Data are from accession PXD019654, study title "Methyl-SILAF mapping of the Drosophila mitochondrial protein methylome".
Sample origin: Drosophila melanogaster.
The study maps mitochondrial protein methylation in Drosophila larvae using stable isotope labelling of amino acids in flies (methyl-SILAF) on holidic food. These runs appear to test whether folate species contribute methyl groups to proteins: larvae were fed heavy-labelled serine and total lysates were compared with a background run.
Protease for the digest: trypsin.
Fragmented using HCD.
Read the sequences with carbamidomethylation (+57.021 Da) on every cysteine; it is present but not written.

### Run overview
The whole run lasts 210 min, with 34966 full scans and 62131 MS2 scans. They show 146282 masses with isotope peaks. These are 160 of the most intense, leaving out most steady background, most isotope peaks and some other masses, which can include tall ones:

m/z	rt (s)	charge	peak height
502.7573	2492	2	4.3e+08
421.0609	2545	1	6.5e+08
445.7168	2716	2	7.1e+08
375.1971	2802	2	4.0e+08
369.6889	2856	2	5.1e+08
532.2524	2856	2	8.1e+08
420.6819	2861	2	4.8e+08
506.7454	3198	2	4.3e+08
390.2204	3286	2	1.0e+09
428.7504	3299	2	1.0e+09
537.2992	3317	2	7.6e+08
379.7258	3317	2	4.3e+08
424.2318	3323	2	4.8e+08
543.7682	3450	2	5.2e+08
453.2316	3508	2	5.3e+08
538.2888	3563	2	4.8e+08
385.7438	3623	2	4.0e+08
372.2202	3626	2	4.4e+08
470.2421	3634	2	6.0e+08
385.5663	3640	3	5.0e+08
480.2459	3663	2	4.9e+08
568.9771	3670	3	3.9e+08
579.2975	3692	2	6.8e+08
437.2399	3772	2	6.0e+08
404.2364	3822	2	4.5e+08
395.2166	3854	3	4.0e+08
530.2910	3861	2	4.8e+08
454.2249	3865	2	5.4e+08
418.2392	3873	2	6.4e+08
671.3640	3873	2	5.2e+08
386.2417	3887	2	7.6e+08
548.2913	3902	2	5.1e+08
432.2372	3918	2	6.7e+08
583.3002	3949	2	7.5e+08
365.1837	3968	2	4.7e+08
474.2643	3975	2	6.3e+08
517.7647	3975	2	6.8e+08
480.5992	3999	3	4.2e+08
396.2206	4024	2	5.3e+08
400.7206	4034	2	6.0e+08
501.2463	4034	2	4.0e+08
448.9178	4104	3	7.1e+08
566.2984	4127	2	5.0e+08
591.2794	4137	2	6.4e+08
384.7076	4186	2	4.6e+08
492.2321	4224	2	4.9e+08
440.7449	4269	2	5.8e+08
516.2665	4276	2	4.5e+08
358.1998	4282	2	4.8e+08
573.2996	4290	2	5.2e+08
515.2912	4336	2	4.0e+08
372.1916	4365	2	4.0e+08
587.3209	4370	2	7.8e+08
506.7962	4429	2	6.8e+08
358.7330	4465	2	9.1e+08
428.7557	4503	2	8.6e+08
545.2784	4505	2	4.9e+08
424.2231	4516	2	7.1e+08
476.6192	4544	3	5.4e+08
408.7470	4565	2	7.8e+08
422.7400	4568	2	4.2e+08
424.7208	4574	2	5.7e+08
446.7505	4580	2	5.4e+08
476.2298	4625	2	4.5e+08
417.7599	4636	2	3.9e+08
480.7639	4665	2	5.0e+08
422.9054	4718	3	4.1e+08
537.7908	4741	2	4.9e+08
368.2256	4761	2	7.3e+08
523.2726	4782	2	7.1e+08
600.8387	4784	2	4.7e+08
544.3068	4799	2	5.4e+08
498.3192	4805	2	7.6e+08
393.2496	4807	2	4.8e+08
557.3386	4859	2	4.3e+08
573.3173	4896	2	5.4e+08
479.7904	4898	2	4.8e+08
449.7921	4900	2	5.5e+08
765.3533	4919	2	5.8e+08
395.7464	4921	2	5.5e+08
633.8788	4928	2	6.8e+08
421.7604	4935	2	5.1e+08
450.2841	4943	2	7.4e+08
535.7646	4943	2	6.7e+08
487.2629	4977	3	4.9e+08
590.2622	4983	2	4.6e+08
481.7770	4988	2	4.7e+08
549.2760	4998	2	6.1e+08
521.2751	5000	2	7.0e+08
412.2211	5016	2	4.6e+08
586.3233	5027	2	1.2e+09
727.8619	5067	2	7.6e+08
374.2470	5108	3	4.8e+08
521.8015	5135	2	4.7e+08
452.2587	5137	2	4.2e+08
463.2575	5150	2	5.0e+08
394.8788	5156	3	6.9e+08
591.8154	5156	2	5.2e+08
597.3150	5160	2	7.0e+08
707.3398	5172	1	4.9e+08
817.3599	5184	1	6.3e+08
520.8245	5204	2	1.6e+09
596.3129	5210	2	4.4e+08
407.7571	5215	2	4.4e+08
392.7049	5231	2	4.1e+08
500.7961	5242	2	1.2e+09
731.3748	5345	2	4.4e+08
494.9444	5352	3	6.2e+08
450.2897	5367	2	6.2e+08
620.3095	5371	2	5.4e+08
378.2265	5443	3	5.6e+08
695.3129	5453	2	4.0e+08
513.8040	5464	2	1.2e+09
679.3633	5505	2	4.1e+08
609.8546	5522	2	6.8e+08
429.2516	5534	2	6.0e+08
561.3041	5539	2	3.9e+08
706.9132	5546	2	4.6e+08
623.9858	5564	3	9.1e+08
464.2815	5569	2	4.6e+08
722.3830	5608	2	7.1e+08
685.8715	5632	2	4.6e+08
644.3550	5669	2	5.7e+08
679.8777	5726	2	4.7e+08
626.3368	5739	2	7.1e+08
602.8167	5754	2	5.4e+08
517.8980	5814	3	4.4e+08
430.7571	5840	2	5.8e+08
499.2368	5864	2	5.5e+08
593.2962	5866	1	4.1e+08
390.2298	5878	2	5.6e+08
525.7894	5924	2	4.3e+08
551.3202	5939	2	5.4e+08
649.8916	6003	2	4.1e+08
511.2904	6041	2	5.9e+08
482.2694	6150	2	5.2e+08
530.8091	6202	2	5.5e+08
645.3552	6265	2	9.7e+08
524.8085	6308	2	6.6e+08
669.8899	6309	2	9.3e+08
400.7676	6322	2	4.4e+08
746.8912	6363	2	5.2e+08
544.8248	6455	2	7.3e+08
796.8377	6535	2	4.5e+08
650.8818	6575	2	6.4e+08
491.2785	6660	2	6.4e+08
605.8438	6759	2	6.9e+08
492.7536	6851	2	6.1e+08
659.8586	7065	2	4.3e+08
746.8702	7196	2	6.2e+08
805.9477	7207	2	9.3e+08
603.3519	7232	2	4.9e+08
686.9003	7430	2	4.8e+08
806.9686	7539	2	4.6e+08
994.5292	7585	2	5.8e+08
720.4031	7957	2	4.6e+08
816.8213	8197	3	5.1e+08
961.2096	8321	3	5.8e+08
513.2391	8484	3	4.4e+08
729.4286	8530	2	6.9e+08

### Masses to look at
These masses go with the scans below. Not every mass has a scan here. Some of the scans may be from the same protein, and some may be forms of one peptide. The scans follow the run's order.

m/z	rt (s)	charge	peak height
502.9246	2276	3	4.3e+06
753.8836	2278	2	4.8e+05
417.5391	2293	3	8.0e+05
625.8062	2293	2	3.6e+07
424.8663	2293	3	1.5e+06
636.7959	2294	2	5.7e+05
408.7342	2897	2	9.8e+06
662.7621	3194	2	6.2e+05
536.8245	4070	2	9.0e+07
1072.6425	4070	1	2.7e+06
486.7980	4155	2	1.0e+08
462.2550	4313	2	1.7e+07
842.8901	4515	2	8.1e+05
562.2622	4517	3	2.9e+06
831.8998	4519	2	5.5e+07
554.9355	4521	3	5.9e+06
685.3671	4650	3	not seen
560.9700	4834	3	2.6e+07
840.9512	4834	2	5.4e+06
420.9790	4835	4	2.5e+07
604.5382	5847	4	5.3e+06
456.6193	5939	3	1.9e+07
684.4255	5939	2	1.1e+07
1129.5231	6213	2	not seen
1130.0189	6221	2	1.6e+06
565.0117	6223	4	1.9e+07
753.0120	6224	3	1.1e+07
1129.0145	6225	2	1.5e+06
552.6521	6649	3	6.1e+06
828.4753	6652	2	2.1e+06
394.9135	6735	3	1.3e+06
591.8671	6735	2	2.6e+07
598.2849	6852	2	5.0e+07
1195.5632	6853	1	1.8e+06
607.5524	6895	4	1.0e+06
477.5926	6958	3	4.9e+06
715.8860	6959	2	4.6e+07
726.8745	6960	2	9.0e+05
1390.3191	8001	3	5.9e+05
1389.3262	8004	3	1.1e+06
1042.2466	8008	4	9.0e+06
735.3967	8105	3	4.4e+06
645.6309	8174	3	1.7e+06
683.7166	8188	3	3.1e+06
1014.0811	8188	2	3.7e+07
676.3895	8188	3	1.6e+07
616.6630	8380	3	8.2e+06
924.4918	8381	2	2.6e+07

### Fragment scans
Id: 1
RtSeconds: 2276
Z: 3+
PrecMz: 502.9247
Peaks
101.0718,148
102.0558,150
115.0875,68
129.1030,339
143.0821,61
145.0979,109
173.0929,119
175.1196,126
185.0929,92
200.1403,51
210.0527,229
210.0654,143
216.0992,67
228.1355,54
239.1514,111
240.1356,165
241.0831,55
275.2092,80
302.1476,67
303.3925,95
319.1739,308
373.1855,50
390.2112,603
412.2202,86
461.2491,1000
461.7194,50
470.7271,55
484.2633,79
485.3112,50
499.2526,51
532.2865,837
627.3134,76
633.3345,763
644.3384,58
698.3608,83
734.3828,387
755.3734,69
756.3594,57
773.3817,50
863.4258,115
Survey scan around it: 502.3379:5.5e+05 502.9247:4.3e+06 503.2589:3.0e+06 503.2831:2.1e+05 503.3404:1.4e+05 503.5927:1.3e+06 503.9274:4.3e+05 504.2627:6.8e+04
Fragment matches: 175.1196 y1 +R; 319.1739 y3 +GS; 390.2112 y4 +A; 461.2491 y5 +A; 532.2865 y6 +A; 633.3345 y7 +T; 734.3828 y8 +T; 863.4258 y9 +E; 644.3384 b6; 773.3817 b7 +E; 302.1476 y3-NH3; 373.1855 y4-NH3; 239.1514 b2-H2O; 240.1356 b2-NH3; 412.2202 b4-NH3; 499.2526 b5-NH3; 627.3134 b6-NH3; 755.3734 b7-H2O; 756.3594 b7-NH3; 101.0718 a1; 115.0875 internal AA-CO; 143.0821 internal AA; 145.0979 internal TA-CO; 173.0929 internal TA; 216.0992 internal SQ; 102.0558 Imm-E
Putative peptide: QKTASQETTAAAGSR - 99%

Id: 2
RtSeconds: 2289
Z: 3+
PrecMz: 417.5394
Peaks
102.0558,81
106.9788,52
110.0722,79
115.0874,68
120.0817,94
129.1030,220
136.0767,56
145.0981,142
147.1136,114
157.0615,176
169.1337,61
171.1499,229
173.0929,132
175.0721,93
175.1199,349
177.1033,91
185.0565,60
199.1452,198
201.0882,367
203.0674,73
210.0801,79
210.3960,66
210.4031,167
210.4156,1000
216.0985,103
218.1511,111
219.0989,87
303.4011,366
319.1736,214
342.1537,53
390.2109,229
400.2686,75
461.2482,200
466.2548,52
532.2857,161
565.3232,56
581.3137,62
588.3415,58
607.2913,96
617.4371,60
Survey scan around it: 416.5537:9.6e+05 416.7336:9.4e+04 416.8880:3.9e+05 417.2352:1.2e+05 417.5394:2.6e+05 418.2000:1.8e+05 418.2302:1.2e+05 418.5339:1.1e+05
Compared with scan 1, this peptide measures about 256.16 Da lighter. Recurring here: scan 1's y1, y3, y4, y5 and y6.
Fragment matches: 175.1199 y1 +R; 319.1736 y3 +GS; 390.2109 y4 +A; 461.2482 y5 +A; 532.2857 y6 +A; 173.0929 b2 +TA; 145.0981 a2; 216.0985 internal AGS; 102.0558 Imm-E
Putative peptide: TASQETTAAAGSR - 99%

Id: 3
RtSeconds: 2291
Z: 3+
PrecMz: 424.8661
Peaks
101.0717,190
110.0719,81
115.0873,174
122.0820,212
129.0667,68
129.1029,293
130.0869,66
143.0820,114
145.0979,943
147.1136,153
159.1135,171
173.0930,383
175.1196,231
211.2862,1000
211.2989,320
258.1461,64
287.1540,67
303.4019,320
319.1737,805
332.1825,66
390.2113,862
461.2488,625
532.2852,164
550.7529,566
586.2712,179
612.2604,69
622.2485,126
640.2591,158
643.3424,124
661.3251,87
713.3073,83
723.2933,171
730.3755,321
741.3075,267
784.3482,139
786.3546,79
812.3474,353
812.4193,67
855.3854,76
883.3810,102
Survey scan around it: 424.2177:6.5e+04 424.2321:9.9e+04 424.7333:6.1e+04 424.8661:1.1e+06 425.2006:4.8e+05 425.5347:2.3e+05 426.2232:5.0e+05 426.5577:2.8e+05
Relative to scan 2, the neutral mass is about 21.98 Da heavier. Recurring here: scan 2's b2, y1, y3, y4, y5 and y6.
Fragment matches: 175.1196 y1 +R; 319.1737 y3 +GS; 390.2113 y4 +A; 461.2488 y5 +A; 532.2852 y6 +A; 550.7529 y11(2+); 586.2712 y12(2+) +A; 173.0930 b2 +TA; 640.2591 b6; 741.3075 b7 +T; 812.3474 b8 +A; 883.3810 b9 +A; 622.2485 b6-H2O; 723.2933 b7-H2O; 145.0979 a2; 612.2604 a6; 713.3073 a7; 784.3482 a8; 855.3854 a9; 115.0873 internal AA-CO; 129.0667 internal AG; 143.0820 internal AA; 101.0717 Imm-Q
Putative peptide: TASQETTAAAGSR and a sodium ion in place of a proton (+21.982 Da), position not fixed by the fragments - 90%

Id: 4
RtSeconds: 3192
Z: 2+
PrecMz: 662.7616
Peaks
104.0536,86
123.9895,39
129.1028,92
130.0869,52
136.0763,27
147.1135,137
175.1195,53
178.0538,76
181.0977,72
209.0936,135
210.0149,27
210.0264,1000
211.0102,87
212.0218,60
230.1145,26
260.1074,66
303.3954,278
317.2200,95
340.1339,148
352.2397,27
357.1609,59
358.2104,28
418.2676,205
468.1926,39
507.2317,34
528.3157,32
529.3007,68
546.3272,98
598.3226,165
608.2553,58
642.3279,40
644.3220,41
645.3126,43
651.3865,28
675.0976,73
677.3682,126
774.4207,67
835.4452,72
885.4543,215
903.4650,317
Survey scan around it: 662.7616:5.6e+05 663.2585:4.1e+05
Fragment matches: none made
Putative peptide: no confident match

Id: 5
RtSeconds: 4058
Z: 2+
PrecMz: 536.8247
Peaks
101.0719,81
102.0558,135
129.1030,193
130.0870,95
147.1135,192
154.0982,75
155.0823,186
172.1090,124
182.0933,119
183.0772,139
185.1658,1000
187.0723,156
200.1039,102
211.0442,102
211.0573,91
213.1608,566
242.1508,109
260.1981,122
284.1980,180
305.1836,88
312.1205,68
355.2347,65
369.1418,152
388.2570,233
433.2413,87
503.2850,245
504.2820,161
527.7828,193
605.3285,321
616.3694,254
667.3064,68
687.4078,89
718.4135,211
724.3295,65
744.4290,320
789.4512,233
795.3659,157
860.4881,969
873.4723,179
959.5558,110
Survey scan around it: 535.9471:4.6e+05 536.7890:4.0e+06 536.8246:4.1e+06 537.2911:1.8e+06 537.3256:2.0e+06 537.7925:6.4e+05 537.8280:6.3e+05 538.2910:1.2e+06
Fragment matches: 147.1135 y1 +K; 305.1836 y3 +AS; 433.2413 y4 +Q; 504.2820 y5 +A; 605.3285 y6 +T; 718.4135 y7 +L; 789.4512 y8 +A; 860.4881 y9 +A; 959.5558 y10 +V; 213.1608 b2 +IV; 284.1980 b3 +A; 355.2347 b4 +A; 129.1030 y1-H2O; 130.0870 y1-NH3; 185.1658 a2; 242.1508 internal VAA; 101.0719 Imm-Q
Putative peptide: IVAALTAQASK - 99%
Likely interfering peptide: QAEGAIDGALK (2+), giving 200.1039 b2; 260.1981 y2; 388.2570 y4; 503.2850 y5; 616.3694 y6; 687.4078 y7; 744.4290 y8; 873.4723 y9

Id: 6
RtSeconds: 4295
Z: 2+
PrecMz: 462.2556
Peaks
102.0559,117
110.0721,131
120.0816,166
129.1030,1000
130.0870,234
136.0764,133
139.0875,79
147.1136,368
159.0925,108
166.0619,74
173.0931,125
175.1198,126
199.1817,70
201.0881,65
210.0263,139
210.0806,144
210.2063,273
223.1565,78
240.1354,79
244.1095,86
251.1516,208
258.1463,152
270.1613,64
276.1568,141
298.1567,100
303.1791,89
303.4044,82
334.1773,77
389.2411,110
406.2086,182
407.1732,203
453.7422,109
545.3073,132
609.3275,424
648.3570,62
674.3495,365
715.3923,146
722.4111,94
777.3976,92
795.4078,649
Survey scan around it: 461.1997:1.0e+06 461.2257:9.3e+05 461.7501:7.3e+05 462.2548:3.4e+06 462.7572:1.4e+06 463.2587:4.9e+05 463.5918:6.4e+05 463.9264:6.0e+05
Fragment matches: 147.1136 y1 +K; 276.1568 y2 +E; 389.2411 y3 +L; 609.3275 y5 +GY; 795.4078 y6 +W; 648.3570 b5; 777.3976 b6 +E; 129.1030 y1-H2O; 130.0870 y1-NH3; 258.1463 y2-H2O; 298.1567 b2-NH3; 453.7422 parent-NH3(2+); 334.1773 internal GYL; 407.1732 internal WGY; 102.0559 Imm-E; 136.0764 Imm-Y; 159.0925 Imm-W
Putative peptide: KWGYLEK - 99%

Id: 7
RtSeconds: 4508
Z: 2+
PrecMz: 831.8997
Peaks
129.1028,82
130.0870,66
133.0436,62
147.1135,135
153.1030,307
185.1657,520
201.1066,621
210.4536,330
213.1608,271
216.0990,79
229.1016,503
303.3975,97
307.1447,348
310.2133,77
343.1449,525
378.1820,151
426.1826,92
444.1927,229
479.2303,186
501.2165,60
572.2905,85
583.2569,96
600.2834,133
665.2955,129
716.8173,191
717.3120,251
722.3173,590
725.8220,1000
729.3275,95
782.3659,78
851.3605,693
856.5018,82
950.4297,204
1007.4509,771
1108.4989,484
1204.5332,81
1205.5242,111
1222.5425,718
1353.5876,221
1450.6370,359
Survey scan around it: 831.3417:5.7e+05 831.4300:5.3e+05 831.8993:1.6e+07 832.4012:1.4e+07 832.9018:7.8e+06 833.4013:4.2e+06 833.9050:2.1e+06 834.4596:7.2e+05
Fragment matches: 147.1135 y1 +K; 307.1447 y2 +C; 378.1820 y3 +A; 479.2303 y4 +T; 665.2955 y6 +GE; 722.3173 y7 +G; 851.3605 y8 +E; 426.1826 y8(2+); 950.4297 y9 +V; 1007.4509 y10 +G; 1108.4989 y11 +T; 1222.5425 y12 +N; 1353.5876 y13 +M; 1450.6370 y14 +P; 725.8220 y14(2+); 782.3659 y15(2+) +L; 213.1608 b2 +VL; 310.2133 b3 +P; 129.1028 y1-H2O; 130.0870 y1-NH3; 1204.5332 y12-H2O; 1205.5242 y12-NH3; 716.8173 y14-H2O(2+); 717.3120 y14-NH3(2+); 185.1657 a2; 201.1066 internal PM-CO; 216.0990 internal NT; 229.1016 internal PM; 343.1449 internal PMN; 444.1927 internal PMNT; 501.2165 internal PMNTG; 600.2834 internal PMNTGV; 133.0436 Imm-C(cam)
Putative peptide: VLPMNTGVEGGETACK - 99%

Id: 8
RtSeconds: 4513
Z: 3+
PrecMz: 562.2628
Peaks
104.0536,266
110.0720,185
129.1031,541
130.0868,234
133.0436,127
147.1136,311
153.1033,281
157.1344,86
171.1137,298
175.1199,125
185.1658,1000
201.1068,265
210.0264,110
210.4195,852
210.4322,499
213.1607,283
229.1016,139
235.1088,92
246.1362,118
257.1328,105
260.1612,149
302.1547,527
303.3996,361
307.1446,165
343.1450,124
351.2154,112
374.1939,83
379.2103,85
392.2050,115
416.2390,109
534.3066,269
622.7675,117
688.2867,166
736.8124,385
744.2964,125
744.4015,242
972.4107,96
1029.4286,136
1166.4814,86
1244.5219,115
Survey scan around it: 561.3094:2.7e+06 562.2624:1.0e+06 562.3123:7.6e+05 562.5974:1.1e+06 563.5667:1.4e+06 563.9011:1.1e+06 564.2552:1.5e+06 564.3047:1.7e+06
Compared with scan 7, the neutral mass is about 21.98 Da heavier. Recurring here: scan 7's b2, y1 and y2. Moved by the same mass, divided by the ion's charge: that scan's y7 to 744.2964, y9 to 972.4107, y10 to 1029.4286, y12 to 1244.5219, y14(2+) to 736.8124.
Fragment matches: 147.1136 y1 +K; 307.1446 y2 +C; 744.2964 y7; 972.4107 y9 +VE; 1029.4286 y10 +G; 1244.5219 y12 +NT; 622.7675 y12(2+); 688.2867 y13(2+) +M; 736.8124 y14(2+) +P; 213.1607 b2 +VL; 129.1031 y1-H2O; 130.0868 y1-NH3; 185.1658 a2; 343.1450 internal PMN; 104.0536 Imm-M; 133.0436 Imm-C(cam)
Putative peptide: VLPMNTGVEGGETACK with a sodium ion in place of a proton (+21.982 Da) (unlocalised) - 90%

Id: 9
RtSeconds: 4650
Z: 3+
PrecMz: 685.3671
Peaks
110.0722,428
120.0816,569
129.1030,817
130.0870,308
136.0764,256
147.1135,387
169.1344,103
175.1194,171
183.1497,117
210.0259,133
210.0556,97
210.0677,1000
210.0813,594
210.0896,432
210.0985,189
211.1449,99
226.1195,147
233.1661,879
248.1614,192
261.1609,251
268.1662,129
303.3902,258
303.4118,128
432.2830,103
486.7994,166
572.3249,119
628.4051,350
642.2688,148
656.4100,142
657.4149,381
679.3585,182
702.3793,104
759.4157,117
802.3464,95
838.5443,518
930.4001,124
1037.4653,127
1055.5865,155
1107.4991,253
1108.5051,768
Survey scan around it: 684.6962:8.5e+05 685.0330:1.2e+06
Fragment matches: 147.1135 y1 +K; 248.1614 y2 +T; 432.2830 y4 +AL; 628.4051 y6 +PV; 838.5443 y8 +PL; 759.4157 y14(2+); 129.1030 y1-H2O; 130.0870 y1-NH3; 268.1662 internal PVA; 110.0722 Imm-H; 136.0764 Imm-Y
Putative peptide: ENKYGAHNYHPLPVALTK picked at isotope +2 - 90%

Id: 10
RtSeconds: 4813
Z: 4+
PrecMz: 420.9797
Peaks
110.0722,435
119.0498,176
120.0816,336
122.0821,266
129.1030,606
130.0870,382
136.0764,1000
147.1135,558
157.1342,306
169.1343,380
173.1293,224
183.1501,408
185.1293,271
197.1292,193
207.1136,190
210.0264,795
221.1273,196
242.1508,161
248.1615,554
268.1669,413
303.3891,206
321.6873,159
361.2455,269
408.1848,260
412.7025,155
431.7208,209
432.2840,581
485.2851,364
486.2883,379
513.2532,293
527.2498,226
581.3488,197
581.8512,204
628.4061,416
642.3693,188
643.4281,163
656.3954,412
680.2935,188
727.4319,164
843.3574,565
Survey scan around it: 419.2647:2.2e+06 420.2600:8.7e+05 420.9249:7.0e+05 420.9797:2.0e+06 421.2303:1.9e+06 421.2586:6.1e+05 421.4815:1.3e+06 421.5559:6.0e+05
Fragment matches: 147.1135 y1 +K; 248.1615 y2 +T; 361.2455 y3 +L; 432.2840 y4 +A; 628.4061 y6 +PV; 843.3574 b7; 527.2498 b9(2+) +PL; 129.1030 y1-H2O; 130.0870 y1-NH3; 268.1669 internal PVA; 110.0722 Imm-H; 136.0764 Imm-Y
Putative peptide: YGAHNYHPLPVALTK - 90%

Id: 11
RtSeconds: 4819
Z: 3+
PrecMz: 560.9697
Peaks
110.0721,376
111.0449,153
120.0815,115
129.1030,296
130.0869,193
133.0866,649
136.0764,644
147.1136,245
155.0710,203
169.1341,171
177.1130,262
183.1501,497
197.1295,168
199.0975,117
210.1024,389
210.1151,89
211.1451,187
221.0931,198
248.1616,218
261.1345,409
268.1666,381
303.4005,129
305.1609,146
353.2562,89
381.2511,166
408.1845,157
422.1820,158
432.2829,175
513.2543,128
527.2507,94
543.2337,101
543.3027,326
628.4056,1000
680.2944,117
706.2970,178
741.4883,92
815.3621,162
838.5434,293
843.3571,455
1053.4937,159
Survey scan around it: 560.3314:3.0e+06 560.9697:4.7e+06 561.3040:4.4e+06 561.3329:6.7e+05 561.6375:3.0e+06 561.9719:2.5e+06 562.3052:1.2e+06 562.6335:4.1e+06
Same neutral mass as scan 10, at another charge and at about the same time. Shared peaks include that scan's b7, b9(2+), y1, y2, y4 and y6.
Fragment matches: 147.1136 y1 +K; 248.1616 y2 +T; 432.2829 y4 +AL; 628.4056 y6 +PV; 741.4883 y7 +L; 838.5434 y8 +P; 221.0931 b2 +YG; 543.2337 b5 +AHN; 706.2970 b6 +Y; 843.3571 b7 +H; 422.1820 b7(2+); 1053.4937 b9 +PL; 527.2507 b9(2+); 129.1030 y1-H2O; 130.0869 y1-NH3; 815.3621 a7; 169.1341 internal PV-CO; 183.1501 internal PL-CO; 197.1295 internal PV; 211.1451 internal PL; 268.1666 internal PVA; 381.2511 internal LPVA; 110.0721 Imm-H; 136.0764 Imm-Y
Putative peptide: YGAHNYHPLPVALTK - 99%

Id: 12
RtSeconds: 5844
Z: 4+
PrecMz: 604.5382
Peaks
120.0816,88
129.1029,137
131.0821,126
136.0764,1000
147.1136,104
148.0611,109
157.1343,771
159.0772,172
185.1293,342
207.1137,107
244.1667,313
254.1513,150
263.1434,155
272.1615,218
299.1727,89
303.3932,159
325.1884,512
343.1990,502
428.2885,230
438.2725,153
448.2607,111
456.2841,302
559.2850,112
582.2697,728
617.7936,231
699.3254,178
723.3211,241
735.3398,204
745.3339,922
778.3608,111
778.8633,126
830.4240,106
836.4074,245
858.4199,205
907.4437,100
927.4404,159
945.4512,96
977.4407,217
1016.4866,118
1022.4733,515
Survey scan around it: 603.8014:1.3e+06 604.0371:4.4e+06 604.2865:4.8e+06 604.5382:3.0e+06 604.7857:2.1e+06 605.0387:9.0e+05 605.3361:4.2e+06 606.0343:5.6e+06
Fragment matches: 147.1136 y1 +K; 244.1667 y2 +P; 735.3398 y6; 977.4407 y8 +NQ; 617.7936 y11(2+) +SAV; 699.3254 y12(2+) +Y; 778.3608 y14(2+) +SA; 582.2697 b4; 745.3339 b5 +Y; 858.4199 b6 +L; 945.4512 b7 +S; 1016.4866 b8 +A; 129.1029 y1-H2O; 927.4404 b7-H2O; 830.4240 a6; 131.0821 internal SA-CO; 159.0772 internal SA; 254.1513 internal LSA-H2O; 272.1615 internal LSA; 120.0816 Imm-F; 136.0764 Imm-Y; 778.8633 y14(2+) 13C
Putative peptide: RYFDYLSAYSAVNQGHCHPK picked at isotope +2 - 99%

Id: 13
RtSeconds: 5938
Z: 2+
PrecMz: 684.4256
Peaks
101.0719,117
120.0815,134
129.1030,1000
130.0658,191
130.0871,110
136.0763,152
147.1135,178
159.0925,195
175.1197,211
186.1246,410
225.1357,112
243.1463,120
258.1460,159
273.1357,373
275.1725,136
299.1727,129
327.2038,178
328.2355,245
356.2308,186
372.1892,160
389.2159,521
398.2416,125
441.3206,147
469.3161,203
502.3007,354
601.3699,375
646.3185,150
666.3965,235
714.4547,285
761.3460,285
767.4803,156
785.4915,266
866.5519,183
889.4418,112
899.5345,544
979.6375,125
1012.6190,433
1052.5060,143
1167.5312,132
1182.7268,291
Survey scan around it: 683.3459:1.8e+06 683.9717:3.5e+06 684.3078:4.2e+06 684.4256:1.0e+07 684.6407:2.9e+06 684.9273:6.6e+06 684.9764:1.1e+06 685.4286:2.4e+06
Fragment matches: 147.1135 y1 +K; 275.1725 y2 +Q; 389.2159 y3 +N; 502.3007 y4 +I; 601.3699 y5 +V; 714.4547 y6 +I; 785.4915 y7 +A; 899.5345 y8 +N; 1012.6190 y9 +L; 1182.7268 y11 +GL; 186.1246 b2 +GK; 243.1463 b3 +G; 356.2308 b4 +L; 469.3161 b5 +L; 767.4803 b8 +NAI; 866.5519 b9 +V; 979.6375 b10 +I; 129.1030 y1-H2O; 130.0871 y1-NH3; 258.1460 y2-NH3; 372.1892 y3-NH3; 225.1357 b3-H2O; 328.2355 a4; 441.3206 a5; 299.1727 internal LNA; 327.2038 internal VIN; 398.2416 internal GLLN; 101.0719 Imm-Q
Putative peptide: GKGLLNAIVINQK - 99%

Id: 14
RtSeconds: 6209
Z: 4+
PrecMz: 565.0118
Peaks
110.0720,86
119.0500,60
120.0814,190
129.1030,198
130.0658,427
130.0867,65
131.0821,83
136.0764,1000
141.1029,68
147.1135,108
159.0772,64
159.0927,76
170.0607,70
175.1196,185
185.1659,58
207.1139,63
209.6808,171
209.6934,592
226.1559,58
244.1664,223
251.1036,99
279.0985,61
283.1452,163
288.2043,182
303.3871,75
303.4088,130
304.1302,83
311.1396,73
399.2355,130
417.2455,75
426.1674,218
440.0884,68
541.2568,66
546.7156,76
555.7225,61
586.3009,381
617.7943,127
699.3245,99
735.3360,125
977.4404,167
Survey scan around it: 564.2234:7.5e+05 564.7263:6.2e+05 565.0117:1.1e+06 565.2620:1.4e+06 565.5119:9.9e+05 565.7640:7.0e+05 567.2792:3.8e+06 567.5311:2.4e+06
Fragment matches: 147.1135 y1 +K; 244.1664 y2 +P; 541.2568 y4 +CH; 735.3360 y6 +GH; 977.4404 y8 +NQ; 617.7943 y11(2+) +SAV; 699.3245 y12(2+) +Y; 311.1396 b2 +YF; 426.1674 b3 +D; 129.1030 y1-H2O; 130.0867 y1-NH3; 226.1559 y2-H2O; 283.1452 a2; 131.0821 internal SA-CO; 159.0772 internal SA; 251.1036 internal YS; 279.0985 internal DY; 110.0720 Imm-H; 120.0814 Imm-F; 136.0764 Imm-Y
Putative peptide: YFDYLSAYSAVNQGHCHPK - 99%

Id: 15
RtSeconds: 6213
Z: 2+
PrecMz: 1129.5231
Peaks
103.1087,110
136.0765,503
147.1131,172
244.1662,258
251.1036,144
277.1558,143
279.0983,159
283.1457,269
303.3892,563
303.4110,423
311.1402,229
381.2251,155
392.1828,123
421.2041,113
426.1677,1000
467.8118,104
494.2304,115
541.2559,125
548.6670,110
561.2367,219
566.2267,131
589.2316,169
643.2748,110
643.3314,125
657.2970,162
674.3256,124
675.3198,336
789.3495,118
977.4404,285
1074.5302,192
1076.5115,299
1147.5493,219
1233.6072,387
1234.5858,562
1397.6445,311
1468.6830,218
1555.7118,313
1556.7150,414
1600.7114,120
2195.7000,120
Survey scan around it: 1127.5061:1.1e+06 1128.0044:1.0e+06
Fragment matches: 147.1131 y1 +K; 244.1662 y2 +P; 381.2251 y3 +H; 541.2559 y4 +C; 977.4404 y8; 1076.5115 y9 +V; 1147.5493 y10 +A; 1234.5858 y11 +S; 1397.6445 y12 +Y; 1468.6830 y13 +A; 1555.7118 y14 +S; 311.1402 b2 +YF; 426.1677 b3 +D; 589.2316 b4 +Y; 789.3495 b6 +LS; 283.1457 a2; 561.2367 a4; 251.1036 internal YS; 277.1558 internal YL; 279.0983 internal DY; 392.1828 internal DYL; 136.0765 Imm-Y; 1556.7150 y14 13C
Putative peptide: YFDYLSAYSAVNQGHCHPK picked at isotope +1 - 99%

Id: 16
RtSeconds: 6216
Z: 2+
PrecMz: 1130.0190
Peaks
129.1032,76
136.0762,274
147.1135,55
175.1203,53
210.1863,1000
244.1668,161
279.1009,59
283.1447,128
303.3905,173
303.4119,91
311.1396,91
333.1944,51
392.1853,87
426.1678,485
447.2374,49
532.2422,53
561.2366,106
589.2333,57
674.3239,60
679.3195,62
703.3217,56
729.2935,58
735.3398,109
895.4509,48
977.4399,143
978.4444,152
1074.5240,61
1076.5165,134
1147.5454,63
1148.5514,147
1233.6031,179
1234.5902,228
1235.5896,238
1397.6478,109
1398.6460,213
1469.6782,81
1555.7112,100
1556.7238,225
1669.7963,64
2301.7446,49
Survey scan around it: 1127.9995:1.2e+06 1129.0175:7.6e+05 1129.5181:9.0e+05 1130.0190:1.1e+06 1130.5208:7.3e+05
Fragment matches: 147.1135 y1 +K; 244.1668 y2 +P; 735.3398 y6; 977.4399 y8 +NQ; 1076.5165 y9 +V; 1147.5454 y10 +A; 1234.5902 y11 +S; 1397.6478 y12 +Y; 1555.7112 y14 +SA; 311.1396 b2 +YF; 426.1678 b3 +D; 589.2333 b4 +Y; 129.1032 y1-H2O; 283.1447 a2; 561.2366 a4; 392.1853 internal DYL; 136.0762 Imm-Y; 978.4444 y8 13C; 1148.5514 y10 13C; 1235.5896 y11 13C; 1398.6460 y12 13C; 1556.7238 y14 13C
Putative peptide: YFDYLSAYSAVNQGHCHPK picked at isotope +2 - 99%

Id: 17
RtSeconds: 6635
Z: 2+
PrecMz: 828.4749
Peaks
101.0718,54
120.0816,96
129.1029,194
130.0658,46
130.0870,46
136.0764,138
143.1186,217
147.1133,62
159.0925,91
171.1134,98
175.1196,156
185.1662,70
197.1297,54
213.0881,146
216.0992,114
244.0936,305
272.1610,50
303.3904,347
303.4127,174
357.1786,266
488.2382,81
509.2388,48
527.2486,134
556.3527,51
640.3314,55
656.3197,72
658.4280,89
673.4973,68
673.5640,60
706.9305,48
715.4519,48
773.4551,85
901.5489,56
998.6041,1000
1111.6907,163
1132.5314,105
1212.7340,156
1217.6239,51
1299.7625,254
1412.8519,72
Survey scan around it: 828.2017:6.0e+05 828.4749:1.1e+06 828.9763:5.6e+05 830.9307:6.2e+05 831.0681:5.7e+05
Fragment matches: 175.1196 y1 +R; 658.4280 y6; 773.4551 y7 +D; 901.5489 y8 +K; 998.6041 y9 +P; 1111.6907 y10 +L; 556.3527 y10(2+); 1212.7340 y11 +T; 1299.7625 y12 +S; 1412.8519 y13 +L; 706.9305 y13(2+); 244.0936 b2 +NE; 357.1786 b3 +L; 527.2486 b5-H2O; 640.3314 b6-H2O; 216.0992 a2
Putative peptide: NELSTLPKDVVSVVR - 99%

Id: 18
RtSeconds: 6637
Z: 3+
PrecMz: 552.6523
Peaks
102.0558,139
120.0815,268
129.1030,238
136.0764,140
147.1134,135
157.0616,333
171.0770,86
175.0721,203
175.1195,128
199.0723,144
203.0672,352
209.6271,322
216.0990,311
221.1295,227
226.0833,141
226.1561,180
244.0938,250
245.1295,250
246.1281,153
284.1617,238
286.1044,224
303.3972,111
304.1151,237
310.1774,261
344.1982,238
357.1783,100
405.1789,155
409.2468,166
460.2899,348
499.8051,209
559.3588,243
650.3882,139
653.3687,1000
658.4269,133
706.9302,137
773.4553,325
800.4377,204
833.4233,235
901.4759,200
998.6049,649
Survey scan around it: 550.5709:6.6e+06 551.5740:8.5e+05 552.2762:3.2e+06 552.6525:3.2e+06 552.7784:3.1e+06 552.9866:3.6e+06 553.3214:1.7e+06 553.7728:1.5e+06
Same neutral mass as scan 17, in a different charge state and at about the same time. Recurring here: that scan's b2, b3, y1, y6, y7, y9 and y13(2+).
Fragment matches: 175.1195 y1 +R; 460.2899 y4 +SVV; 559.3588 y5 +V; 658.4269 y6 +V; 773.4553 y7 +D; 998.6049 y9 +PK; 499.8051 y9(2+); 650.3882 y12(2+) +STL; 706.9302 y13(2+) +L; 244.0938 b2 +NE; 357.1783 b3 +L; 226.0833 b2-H2O; 216.0990 a2; 102.0558 Imm-E
Putative peptide: NELSTLPKDVVSVVR - 99%
Likely interfering peptide: SDTFPFVYK (2+), giving 147.1134 y1; 203.0672 b2; 304.1151 b3; 310.1774 y2; 409.2468 y3; 653.3687 y5; 800.4377 y6

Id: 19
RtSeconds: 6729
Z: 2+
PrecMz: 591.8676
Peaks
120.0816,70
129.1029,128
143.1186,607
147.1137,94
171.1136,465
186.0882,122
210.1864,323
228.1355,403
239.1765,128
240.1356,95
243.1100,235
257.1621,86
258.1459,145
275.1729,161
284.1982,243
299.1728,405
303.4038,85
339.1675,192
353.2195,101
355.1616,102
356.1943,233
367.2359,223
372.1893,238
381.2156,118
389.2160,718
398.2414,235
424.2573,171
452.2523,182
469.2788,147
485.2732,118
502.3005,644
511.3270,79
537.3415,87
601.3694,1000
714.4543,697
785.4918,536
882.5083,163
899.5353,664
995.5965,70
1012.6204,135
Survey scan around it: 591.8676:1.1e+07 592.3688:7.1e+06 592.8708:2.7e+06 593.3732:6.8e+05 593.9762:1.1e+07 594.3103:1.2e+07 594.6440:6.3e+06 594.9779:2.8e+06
Against scan 13, this peptide measures about 185.12 Da lighter. Recurring here: scan 13's y2, y3, y4, y5, y6, y7, y8 and y9. Shifted by that mass: that scan's b4 to 171.1136 (b2 here), b5 to 284.1982 (b3 here).
Fragment matches: 147.1137 y1 +K; 275.1729 y2 +Q; 389.2160 y3 +N; 502.3005 y4 +I; 601.3694 y5 +V; 714.4543 y6 +I; 785.4918 y7 +A; 899.5353 y8 +N; 1012.6204 y9 +L; 171.1136 b2 +GL; 284.1982 b3 +L; 398.2414 b4 +N; 469.2788 b5 +A; 129.1029 y1-H2O; 257.1621 y2-H2O; 258.1459 y2-NH3; 372.1893 y3-NH3; 485.2732 y4-NH3; 882.5083 y8-NH3; 995.5965 y9-NH3; 381.2156 b4-NH3; 452.2523 b5-NH3; 143.1186 a2; 186.0882 internal NA; 228.1355 internal LN; 243.1100 internal NQ; 299.1728 internal LNA; 356.1943 internal INQ
Putative peptide: GLLNAIVINQK - 99%

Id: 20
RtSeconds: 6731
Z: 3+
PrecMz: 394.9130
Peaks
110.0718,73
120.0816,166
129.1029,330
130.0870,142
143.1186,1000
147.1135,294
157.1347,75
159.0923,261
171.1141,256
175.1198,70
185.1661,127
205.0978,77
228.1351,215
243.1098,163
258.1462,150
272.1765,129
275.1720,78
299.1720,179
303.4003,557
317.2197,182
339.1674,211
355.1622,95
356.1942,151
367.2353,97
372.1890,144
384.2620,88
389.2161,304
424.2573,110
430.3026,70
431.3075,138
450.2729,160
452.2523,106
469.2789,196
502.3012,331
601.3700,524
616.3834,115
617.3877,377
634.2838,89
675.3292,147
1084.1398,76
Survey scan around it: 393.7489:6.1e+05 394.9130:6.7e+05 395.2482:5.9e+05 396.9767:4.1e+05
The same neutral mass as scan 19, at another charge and at about the same time. The peaks in common include scan 19's b2, b5, y1, y2, y3, y4 and y5.
Fragment matches: 147.1135 y1 +K; 275.1720 y2 +Q; 389.2161 y3 +N; 502.3012 y4 +I; 601.3700 y5 +V; 450.2729 y8(2+) +NAI; 171.1141 b2 +GL; 469.2789 b5 +LNA; 129.1029 y1-H2O; 130.0870 y1-NH3; 258.1462 y2-NH3; 372.1890 y3-NH3; 452.2523 b5-NH3; 143.1186 a2; 228.1351 internal LN; 243.1098 internal NQ; 299.1720 internal LNA; 356.1942 internal INQ
Putative peptide: GLLNAIVINQK - 99%

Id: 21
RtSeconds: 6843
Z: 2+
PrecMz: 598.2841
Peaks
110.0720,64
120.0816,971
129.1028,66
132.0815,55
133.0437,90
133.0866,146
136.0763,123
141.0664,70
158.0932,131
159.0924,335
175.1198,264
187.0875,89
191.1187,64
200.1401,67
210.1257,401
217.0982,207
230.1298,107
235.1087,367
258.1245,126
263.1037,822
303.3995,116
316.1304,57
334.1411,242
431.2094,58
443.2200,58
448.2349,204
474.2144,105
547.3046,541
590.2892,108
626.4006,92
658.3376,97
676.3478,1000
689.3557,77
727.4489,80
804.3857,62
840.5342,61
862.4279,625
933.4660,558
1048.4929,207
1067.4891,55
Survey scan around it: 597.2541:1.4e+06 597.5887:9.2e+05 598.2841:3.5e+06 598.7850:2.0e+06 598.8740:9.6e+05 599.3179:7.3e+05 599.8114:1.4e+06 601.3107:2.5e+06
Fragment matches: 175.1198 y1 +R; 448.2349 y3 +CL; 547.3046 y4 +V; 676.3478 y5 +E; 862.4279 y6 +W; 933.4660 y7 +A; 1048.4929 y8 +D; 263.1037 b2 +FD; 334.1411 b3 +A; 158.0932 y1-NH3; 431.2094 y3-NH3; 658.3376 y5-H2O; 316.1304 b3-H2O; 235.1087 a2; 230.1298 internal AW-CO; 258.1245 internal AW; 120.0816 Imm-F; 133.0437 Imm-C(cam); 159.0924 Imm-W
Putative peptide: FDAWEVCLR - 99%

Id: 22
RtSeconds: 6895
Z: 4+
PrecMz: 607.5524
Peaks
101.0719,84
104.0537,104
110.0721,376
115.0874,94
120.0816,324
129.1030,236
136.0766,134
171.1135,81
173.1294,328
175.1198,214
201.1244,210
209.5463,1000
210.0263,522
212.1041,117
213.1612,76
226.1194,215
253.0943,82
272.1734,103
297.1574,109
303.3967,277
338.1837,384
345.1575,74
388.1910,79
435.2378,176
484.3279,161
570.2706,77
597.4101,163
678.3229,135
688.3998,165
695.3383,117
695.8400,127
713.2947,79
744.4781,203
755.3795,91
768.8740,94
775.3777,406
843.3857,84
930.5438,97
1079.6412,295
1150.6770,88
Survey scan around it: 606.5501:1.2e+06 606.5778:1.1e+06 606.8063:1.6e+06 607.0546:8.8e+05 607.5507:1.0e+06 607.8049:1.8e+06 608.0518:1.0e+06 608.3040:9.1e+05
Fragment matches: none made
Putative peptide: none found

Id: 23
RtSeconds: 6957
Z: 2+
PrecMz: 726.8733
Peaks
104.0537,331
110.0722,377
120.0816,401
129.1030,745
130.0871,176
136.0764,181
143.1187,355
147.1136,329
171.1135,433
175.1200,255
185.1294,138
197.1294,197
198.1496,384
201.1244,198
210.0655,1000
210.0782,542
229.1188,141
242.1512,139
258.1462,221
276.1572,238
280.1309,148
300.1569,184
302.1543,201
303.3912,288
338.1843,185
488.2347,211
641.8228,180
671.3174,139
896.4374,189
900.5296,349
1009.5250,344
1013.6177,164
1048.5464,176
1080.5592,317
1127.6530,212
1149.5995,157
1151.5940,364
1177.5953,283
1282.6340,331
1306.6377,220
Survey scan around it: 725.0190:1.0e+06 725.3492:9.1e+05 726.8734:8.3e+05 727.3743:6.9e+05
Fragment matches: 147.1136 y1 +K; 276.1572 y2 +E; 896.4374 y7; 1009.5250 y8 +L; 1080.5592 y9 +A; 1151.5940 y10 +A; 1282.6340 y11 +M; 641.8228 y11(2+); 171.1135 b2 +VA; 302.1543 b3 +M; 1177.5953 b11; 1306.6377 b12 +E; 129.1030 y1-H2O; 130.0871 y1-NH3; 258.1462 y2-H2O; 143.1187 a2; 1149.5995 a11; 104.0537 Imm-M
Putative peptide: VAMAALEVLQEEK, carrying a sodium ion in place of a proton (+21.982 Da) at an undetermined site - 90%

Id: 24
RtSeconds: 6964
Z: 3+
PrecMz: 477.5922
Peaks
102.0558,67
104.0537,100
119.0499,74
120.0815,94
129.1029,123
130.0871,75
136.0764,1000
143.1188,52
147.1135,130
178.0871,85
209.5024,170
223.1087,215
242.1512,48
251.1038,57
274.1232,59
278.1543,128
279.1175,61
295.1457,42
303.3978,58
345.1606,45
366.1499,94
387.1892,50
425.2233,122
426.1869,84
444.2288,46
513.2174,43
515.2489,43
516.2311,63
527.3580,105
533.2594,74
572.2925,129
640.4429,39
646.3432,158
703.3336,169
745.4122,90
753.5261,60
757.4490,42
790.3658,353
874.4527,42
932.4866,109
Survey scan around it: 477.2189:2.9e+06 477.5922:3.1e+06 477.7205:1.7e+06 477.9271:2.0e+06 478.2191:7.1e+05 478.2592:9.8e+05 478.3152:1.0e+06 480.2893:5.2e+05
Fragment matches: 147.1135 y1 +K; 533.2594 y4 +QEE; 646.3432 y5 +L; 745.4122 y6 +V; 874.4527 y7 +E; 444.2288 b5; 129.1029 y1-H2O; 130.0871 y1-NH3; 387.1892 y3-H2O; 515.2489 y4-H2O; 516.2311 y4-NH3; 143.1188 a2; 274.1232 internal AMA; 345.1606 internal AMAA; 102.0558 Imm-E; 104.0537 Imm-M
Putative peptide: VAMAALEVLQEEK - 99%
Likely interfering peptide: YSMFFMK (2+), giving 251.1038 b2; 278.1543 y2; 425.2233 y3; 572.2925 y4; 703.3336 y5; 790.3658 y6

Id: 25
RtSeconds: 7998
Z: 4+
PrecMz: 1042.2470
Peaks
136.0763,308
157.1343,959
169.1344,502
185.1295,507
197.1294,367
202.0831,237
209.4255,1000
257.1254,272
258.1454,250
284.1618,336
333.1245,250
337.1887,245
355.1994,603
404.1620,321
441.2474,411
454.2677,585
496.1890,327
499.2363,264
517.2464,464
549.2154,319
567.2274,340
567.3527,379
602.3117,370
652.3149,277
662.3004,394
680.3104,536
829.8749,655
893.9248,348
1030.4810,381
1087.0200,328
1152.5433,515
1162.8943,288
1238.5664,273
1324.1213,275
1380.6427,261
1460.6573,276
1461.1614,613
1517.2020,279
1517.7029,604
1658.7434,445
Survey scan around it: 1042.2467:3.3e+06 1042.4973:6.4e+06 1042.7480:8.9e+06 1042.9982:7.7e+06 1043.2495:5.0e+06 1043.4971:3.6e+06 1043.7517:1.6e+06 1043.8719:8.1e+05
Fragment matches: 602.3117 y5; 1238.5664 y12; 1658.7434 y16; 829.8749 y16(2+); 893.9248 y17(2+) +K; 1030.4810 y19(2+) +CI; 1087.0200 y20(2+) +L; 1152.5433 y21(2+) +M; 1380.6427 y25(2+); 1460.6573 y26(2+) +C; 1517.2020 y27(2+) +L; 1162.8943 y32(3+); 185.1295 b2 +AL; 517.2464 b6; 680.3104 b7 +Y; 499.2363 b6-H2O; 662.3004 b7-H2O; 157.1343 a2; 652.3149 a7; 169.1344 internal PV-CO; 197.1294 internal PV; 202.0831 internal SGG; 258.1454 internal LSG; 284.1618 internal PVS; 333.1245 internal SGGM; 355.1994 internal PVSA; 454.2677 internal PVSAV; 567.3527 internal PVSAVL; 136.0763 Imm-Y; 1461.1614 y26(2+) 13C; 1517.7029 y27(2+) 13C
Putative peptide: ALSGGMYPVSAVLCNDQVMLCIKPGEHGSTYGGNPLGCR - 90%

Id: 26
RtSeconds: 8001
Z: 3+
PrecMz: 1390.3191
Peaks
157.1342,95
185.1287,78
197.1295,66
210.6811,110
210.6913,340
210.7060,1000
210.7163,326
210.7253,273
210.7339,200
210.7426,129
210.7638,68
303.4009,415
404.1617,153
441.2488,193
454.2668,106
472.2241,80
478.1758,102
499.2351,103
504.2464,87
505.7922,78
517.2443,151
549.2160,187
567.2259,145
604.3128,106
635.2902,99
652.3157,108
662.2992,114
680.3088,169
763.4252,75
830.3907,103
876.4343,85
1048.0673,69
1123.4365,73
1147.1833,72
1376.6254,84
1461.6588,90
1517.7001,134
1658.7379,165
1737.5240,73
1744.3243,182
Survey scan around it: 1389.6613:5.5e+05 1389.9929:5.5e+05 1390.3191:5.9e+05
Fragment matches: 830.3907 y8; 1658.7379 y16; 1517.7001 y27(2+); 1744.3243 y32(2+); 185.1287 b2 +AL; 517.2443 b6; 680.3088 b7 +Y; 876.4343 b9 +PV; 499.2351 b6-H2O; 662.2992 b7-H2O; 157.1342 a2; 652.3157 a7; 454.2668 internal PVSAV
Putative peptide: ALSGGMYPVSAVLCN(deam)DQVMLCIKPGEHGSTYGGNPLGCR picked at isotope +2 - 45% / ALSGGMYPVSAVLCNDQ(deam)VMLCIKPGEHGSTYGGNPLGCR picked at isotope +2 - 15% / another sequence or form - 40%

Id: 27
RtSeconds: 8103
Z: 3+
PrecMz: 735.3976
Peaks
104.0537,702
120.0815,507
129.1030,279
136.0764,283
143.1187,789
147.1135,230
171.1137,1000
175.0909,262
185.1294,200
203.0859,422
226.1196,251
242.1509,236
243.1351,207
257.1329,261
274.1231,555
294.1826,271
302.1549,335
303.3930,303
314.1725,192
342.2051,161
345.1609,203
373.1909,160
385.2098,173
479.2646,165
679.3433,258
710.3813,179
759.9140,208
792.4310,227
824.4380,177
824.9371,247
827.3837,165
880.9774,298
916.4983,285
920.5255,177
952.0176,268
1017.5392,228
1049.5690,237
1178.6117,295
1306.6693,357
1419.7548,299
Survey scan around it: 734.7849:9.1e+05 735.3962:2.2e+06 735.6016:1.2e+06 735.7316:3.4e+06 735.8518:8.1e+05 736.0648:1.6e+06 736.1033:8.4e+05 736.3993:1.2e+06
Compared with scan 24, this peptide measures about 773.42 Da heavier. Recurring here: that scan's y1. Shifted by that mass: that scan's y4 to 1306.6693 (y11 here), y5 to 1419.7548 (y12 here).
Fragment matches: 147.1135 y1 +K; 294.1826 y2 +F; 479.2646 y4 +NA; 679.3433 y6 +AE; 792.4310 y7 +L; 920.5255 y8 +K; 1049.5690 y9 +E; 1178.6117 y10 +E; 1306.6693 y11 +Q; 1419.7548 y12 +L; 710.3813 y12(2+); 759.9140 y13(2+) +V; 824.4380 y14(2+) +E; 880.9774 y15(2+) +L; 916.4983 y16(2+) +A; 952.0176 y17(2+) +A; 1017.5392 y18(2+) +M; 171.1137 b2 +VA; 302.1549 b3 +M; 373.1909 b4 +A; 129.1030 y1-H2O; 143.1187 a2; 175.0909 internal AM-CO; 185.1294 internal AL; 203.0859 internal AM; 242.1509 internal LQ; 243.1351 internal LE; 274.1231 internal AMA; 314.1725 internal ALE; 342.2051 internal LEV; 345.1609 internal AMAA; 385.2098 internal AALE; 104.0537 Imm-M; 120.0815 Imm-F; 824.9371 y14(2+) 13C
Putative peptide: VAMAALEVLQEEKLAENAFK - 99%

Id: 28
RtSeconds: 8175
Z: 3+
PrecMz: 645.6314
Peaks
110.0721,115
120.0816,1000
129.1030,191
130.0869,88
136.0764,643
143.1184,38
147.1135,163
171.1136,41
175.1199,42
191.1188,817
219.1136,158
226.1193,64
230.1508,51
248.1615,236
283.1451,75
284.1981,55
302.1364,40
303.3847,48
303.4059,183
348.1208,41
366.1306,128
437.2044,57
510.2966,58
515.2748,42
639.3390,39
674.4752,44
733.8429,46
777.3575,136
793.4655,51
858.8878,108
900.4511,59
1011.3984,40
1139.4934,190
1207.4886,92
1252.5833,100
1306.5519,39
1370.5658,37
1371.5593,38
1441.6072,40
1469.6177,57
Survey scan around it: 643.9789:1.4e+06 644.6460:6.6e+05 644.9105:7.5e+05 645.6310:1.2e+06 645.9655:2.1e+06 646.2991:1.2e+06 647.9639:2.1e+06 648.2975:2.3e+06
Fragment matches: 147.1135 y1 +K; 248.1615 y2 +T; 510.2966 y4 +YV; 639.3390 y5 +E; 1139.4934 y9; 1252.5833 y10 +L; 733.8429 y12(2+) +DV; 777.3575 y13(2+) +S; 858.8878 y14(2+) +Y; 219.1136 b2 +AF; 129.1030 y1-H2O; 130.0869 y1-NH3; 230.1508 y2-H2O; 191.1188 a2; 143.1184 internal LG-CO; 171.1136 internal LG; 302.1364 internal SDV; 348.1208 internal YSD-H2O; 366.1306 internal YSD; 120.0816 Imm-F; 136.0764 Imm-Y
Putative peptide: AFYSDVLGEYEEYVTK with a sodium ion in place of a proton (+21.982 Da); the site is not settled - 90%

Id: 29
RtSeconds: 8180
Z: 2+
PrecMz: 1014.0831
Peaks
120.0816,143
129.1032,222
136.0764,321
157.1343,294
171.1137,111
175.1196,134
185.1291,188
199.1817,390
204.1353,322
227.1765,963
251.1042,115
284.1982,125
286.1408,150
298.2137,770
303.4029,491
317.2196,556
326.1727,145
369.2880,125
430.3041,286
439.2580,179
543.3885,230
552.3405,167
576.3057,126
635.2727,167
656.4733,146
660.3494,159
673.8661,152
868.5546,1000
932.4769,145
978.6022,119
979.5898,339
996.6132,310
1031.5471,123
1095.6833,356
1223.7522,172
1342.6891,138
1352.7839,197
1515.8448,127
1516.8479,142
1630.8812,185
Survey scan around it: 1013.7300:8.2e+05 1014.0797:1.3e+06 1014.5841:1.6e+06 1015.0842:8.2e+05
Fragment matches: 204.1353 y2 +GK; 317.2196 y3 +L; 430.3041 y4 +I; 543.3885 y5 +L; 656.4733 y6 +I; 868.5546 y8 +PD; 996.6132 y9 +Q; 1095.6833 y10 +V; 1223.7522 y11 +Q; 1352.7839 y12 +E; 1515.8448 y13 +Y; 1630.8812 y14 +D; 227.1765 b2 +LL; 298.2137 b3 +A; 932.4769 b8; 1031.5471 b9 +V; 129.1032 y1-H2O; 978.6022 y9-H2O; 979.5898 y9-NH3; 199.1817 a2; 157.1343 internal LA-CO; 171.1137 internal AV; 185.1291 internal LA; 284.1982 internal LAV; 286.1408 internal AVD; 326.1727 internal PDI; 439.2580 internal PDIL; 552.3405 internal PDILI; 136.0764 Imm-Y; 1516.8479 y13 13C
Putative peptide: LLAVDYEQVQPDILILGK - 99%

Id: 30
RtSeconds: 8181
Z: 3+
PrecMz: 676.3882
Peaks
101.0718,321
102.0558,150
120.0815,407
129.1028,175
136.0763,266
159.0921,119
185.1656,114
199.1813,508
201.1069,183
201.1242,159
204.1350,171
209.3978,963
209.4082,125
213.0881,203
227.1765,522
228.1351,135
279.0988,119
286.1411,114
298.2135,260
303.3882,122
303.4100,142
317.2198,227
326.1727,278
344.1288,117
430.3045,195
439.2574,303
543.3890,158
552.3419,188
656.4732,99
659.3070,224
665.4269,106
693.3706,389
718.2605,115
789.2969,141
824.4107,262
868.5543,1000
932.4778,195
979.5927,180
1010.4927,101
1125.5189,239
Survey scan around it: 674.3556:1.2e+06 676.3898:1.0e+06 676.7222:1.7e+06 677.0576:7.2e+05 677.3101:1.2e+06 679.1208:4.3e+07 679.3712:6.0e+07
Same neutral mass as scan 29, at another charge and at about the same time. The peaks in common include scan 29's b3, b8, y2, y3, y4, y5, y6 and y8.
Fragment matches: 204.1350 y2 +GK; 317.2198 y3 +L; 430.3045 y4 +I; 543.3890 y5 +L; 656.4732 y6 +I; 868.5543 y8 +PD; 227.1765 b2 +LL; 298.2135 b3 +A; 932.4778 b8; 129.1028 y1-H2O; 979.5927 y9-NH3; 199.1813 a2; 286.1411 internal AVD; 326.1727 internal PDI; 439.2574 internal PDIL; 552.3419 internal PDILI; 665.4269 internal PDILIL; 101.0718 Imm-Q; 102.0558 Imm-E; 136.0763 Imm-Y
Putative peptide: LLAVDYEQVQPDILILGK - 99%

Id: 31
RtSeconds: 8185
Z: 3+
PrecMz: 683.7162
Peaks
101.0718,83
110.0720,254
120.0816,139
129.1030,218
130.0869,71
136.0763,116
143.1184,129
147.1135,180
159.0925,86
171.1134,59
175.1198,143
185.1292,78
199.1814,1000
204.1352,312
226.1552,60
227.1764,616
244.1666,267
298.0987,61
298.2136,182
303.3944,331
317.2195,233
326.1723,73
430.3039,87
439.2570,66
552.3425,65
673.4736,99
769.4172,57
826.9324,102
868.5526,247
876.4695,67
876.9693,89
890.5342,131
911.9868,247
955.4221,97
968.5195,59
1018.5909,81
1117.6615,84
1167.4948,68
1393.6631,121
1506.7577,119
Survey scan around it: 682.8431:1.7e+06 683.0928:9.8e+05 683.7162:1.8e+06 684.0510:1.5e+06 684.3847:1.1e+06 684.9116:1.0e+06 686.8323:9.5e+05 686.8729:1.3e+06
Against scan 29, this peptide measures about 21.98 Da heavier. Shared peaks include that scan's b2, b3, y2, y3 and y4. Shifted by that mass: that scan's y8 to 890.5342, y9 to 1018.5909, y10 to 1117.6615.
Fragment matches: 147.1135 y1 +K; 204.1352 y2 +G; 317.2195 y3 +L; 430.3039 y4 +I; 890.5342 y8; 1018.5909 y9 +Q; 1117.6615 y10 +V; 769.4172 y13(2+) +YEQ; 826.9324 y14(2+) +D; 876.4695 y15(2+) +V; 911.9868 y16(2+) +A; 968.5195 y17(2+) +L; 227.1764 b2 +LL; 298.2136 b3 +A; 1393.6631 b12; 1506.7577 b13 +I; 129.1030 y1-H2O; 130.0869 y1-NH3; 199.1814 a2; 143.1184 internal AV-CO; 171.1134 internal AV; 185.1292 internal LA; 101.0718 Imm-Q; 136.0763 Imm-Y; 876.9693 y15(2+) 13C
Putative peptide: LLAVDYEQVQPDILILGK + a sodium ion in place of a proton (+21.982 Da) (site open) - 90%

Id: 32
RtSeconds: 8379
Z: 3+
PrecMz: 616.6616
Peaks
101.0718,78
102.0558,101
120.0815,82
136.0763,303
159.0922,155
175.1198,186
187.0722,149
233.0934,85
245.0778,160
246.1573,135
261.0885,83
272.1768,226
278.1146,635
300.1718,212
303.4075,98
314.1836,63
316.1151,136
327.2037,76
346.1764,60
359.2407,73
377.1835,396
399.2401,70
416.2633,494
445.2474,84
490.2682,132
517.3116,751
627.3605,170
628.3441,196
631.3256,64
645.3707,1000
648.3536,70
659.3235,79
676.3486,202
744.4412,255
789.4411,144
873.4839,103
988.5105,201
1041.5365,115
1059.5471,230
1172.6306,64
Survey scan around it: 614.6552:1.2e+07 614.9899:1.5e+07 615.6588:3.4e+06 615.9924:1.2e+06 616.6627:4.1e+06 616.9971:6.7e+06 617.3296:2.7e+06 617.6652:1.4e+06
Fragment matches: 175.1198 y1 +R; 246.1573 y2 +A; 359.2407 y3 +L; 416.2633 y4 +G; 517.3116 y5 +T; 645.3707 y6 +Q; 744.4412 y7 +V; 873.4839 y8 +E; 988.5105 y9 +D; 1059.5471 y10 +A; 1172.6306 y11 +I; 278.1146 b2 +YN; 377.1835 b3 +V; 490.2682 b4 +L; 676.3486 b5 +W; 399.2401 y4-NH3; 627.3605 y6-H2O; 628.3441 y6-NH3; 314.1836 y6-H2O(2+); 1041.5365 y10-H2O; 261.0885 b2-NH3; 659.3235 b5-NH3; 648.3536 a5; 187.0722 internal AD; 245.0778 internal DE; 272.1768 internal LW-CO; 300.1718 internal LW; 316.1151 internal ADE; 327.2037 internal NVL; 101.0718 Imm-Q; 102.0558 Imm-E; 136.0763 Imm-Y; 159.0922 Imm-W
Putative peptide: YNVLWIADEVQTGLAR - 99%

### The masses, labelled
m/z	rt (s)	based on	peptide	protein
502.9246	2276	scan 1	QKTASQETTAAAGSR	Oat
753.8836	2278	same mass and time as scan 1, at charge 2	QKTASQETTAAAGSR	Oat
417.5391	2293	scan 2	TASQETTAAAGSR	Oat
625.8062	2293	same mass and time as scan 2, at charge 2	TASQETTAAAGSR	Oat
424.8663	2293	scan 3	TASQETTAAAGSR plus a sodium ion in place of a proton (+21.982 Da), site not determined	Oat
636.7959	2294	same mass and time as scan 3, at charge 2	TASQETTAAAGSR and a sodium ion in place of a proton (+21.982 Da), position not fixed by the fragments	Oat
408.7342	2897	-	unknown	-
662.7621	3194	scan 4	unknown	-
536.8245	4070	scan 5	IVAALTAQASK	Oat
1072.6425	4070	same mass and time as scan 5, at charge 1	IVAALTAQASK	Oat
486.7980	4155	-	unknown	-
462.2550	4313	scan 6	KWGYLEK	Oat
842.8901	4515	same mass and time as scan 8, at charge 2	VLPMNTGVEGGETACK with a sodium ion in place of a proton (+21.982 Da); the site is not settled	Oat
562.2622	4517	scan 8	VLPMNTGVEGGETACK with a sodium ion in place of a proton (+21.982 Da) (unlocalised)	Oat
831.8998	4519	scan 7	VLPMNTGVEGGETACK	Oat
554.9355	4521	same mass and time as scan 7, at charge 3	VLPMNTGVEGGETACK	Oat
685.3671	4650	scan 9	ENKYGAHNYHPLPVALTK picked at isotope +2	Oat
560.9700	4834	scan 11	YGAHNYHPLPVALTK	Oat
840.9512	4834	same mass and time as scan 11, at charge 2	YGAHNYHPLPVALTK	Oat
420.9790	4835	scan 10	YGAHNYHPLPVALTK	Oat
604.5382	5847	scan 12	RYFDYLSAYSAVNQGHCHPK picked at isotope +2	Oat
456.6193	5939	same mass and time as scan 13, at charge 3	GKGLLNAIVINQK	Oat
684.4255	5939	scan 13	GKGLLNAIVINQK	Oat
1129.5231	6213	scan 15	YFDYLSAYSAVNQGHCHPK picked at isotope +1	Oat
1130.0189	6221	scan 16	YFDYLSAYSAVNQGHCHPK picked at isotope +2	Oat
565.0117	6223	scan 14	YFDYLSAYSAVNQGHCHPK	Oat
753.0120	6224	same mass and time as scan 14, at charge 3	YFDYLSAYSAVNQGHCHPK	Oat
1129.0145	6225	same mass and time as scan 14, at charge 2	YFDYLSAYSAVNQGHCHPK	Oat
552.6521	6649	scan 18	NELSTLPKDVVSVVR	Oat
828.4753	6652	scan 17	NELSTLPKDVVSVVR	Oat
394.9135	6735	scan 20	GLLNAIVINQK	Oat
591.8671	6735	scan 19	GLLNAIVINQK	Oat
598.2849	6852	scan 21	FDAWEVCLR	Oat
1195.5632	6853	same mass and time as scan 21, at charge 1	FDAWEVCLR	Oat
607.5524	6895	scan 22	unknown	-
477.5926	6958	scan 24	VAMAALEVLQEEK	Oat
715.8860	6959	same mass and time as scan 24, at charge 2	VAMAALEVLQEEK	Oat
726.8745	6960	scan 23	VAMAALEVLQEEK with a sodium ion in place of a proton (+21.982 Da) (unlocalised)	Oat
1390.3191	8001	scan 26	ALSGGMYPVSAVLCN(deam)DQVMLCIKPGEHGSTYGGNPLGCR picked at isotope +2 (only a guess)	Oat, if the peptide is right
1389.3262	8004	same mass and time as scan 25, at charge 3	ALSGGMYPVSAVLCNDQVMLCIKPGEHGSTYGGNPLGCR	Oat
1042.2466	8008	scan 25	ALSGGMYPVSAVLCNDQVMLCIKPGEHGSTYGGNPLGCR	Oat
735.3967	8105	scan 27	VAMAALEVLQEEKLAENAFK	Oat
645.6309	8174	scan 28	AFYSDVLGEYEEYVTK plus a sodium ion in place of a proton (+21.982 Da), site not determined	Oat
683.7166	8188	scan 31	LLAVDYEQVQPDILILGK with a sodium ion in place of a proton (+21.982 Da) (unlocalised)	Oat
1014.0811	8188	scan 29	LLAVDYEQVQPDILILGK	Oat
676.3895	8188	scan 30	LLAVDYEQVQPDILILGK	Oat
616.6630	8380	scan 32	YNVLWIADEVQTGLAR	Oat
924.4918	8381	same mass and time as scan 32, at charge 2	YNVLWIADEVQTGLAR	Oat

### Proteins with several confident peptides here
- Scans 1, 2, 3, 5, 6, 7, 8, 9, 10, 11, 12, 13, 14, 15, 16, 17, 18, 19, 20, 21, 23, 24, 25, 27, 28, 29, 30, 31 and 32: 19 peptides of Ornithine aminotransferase, mitochondrial (Oat, Q9VW26). These scans cover residues 19-33, 41-58, 71-101, 108-123, 130-145, 149-155, 250-265, 269-345 and 352-388 of its 431 residues. Scan 26 may belong here too.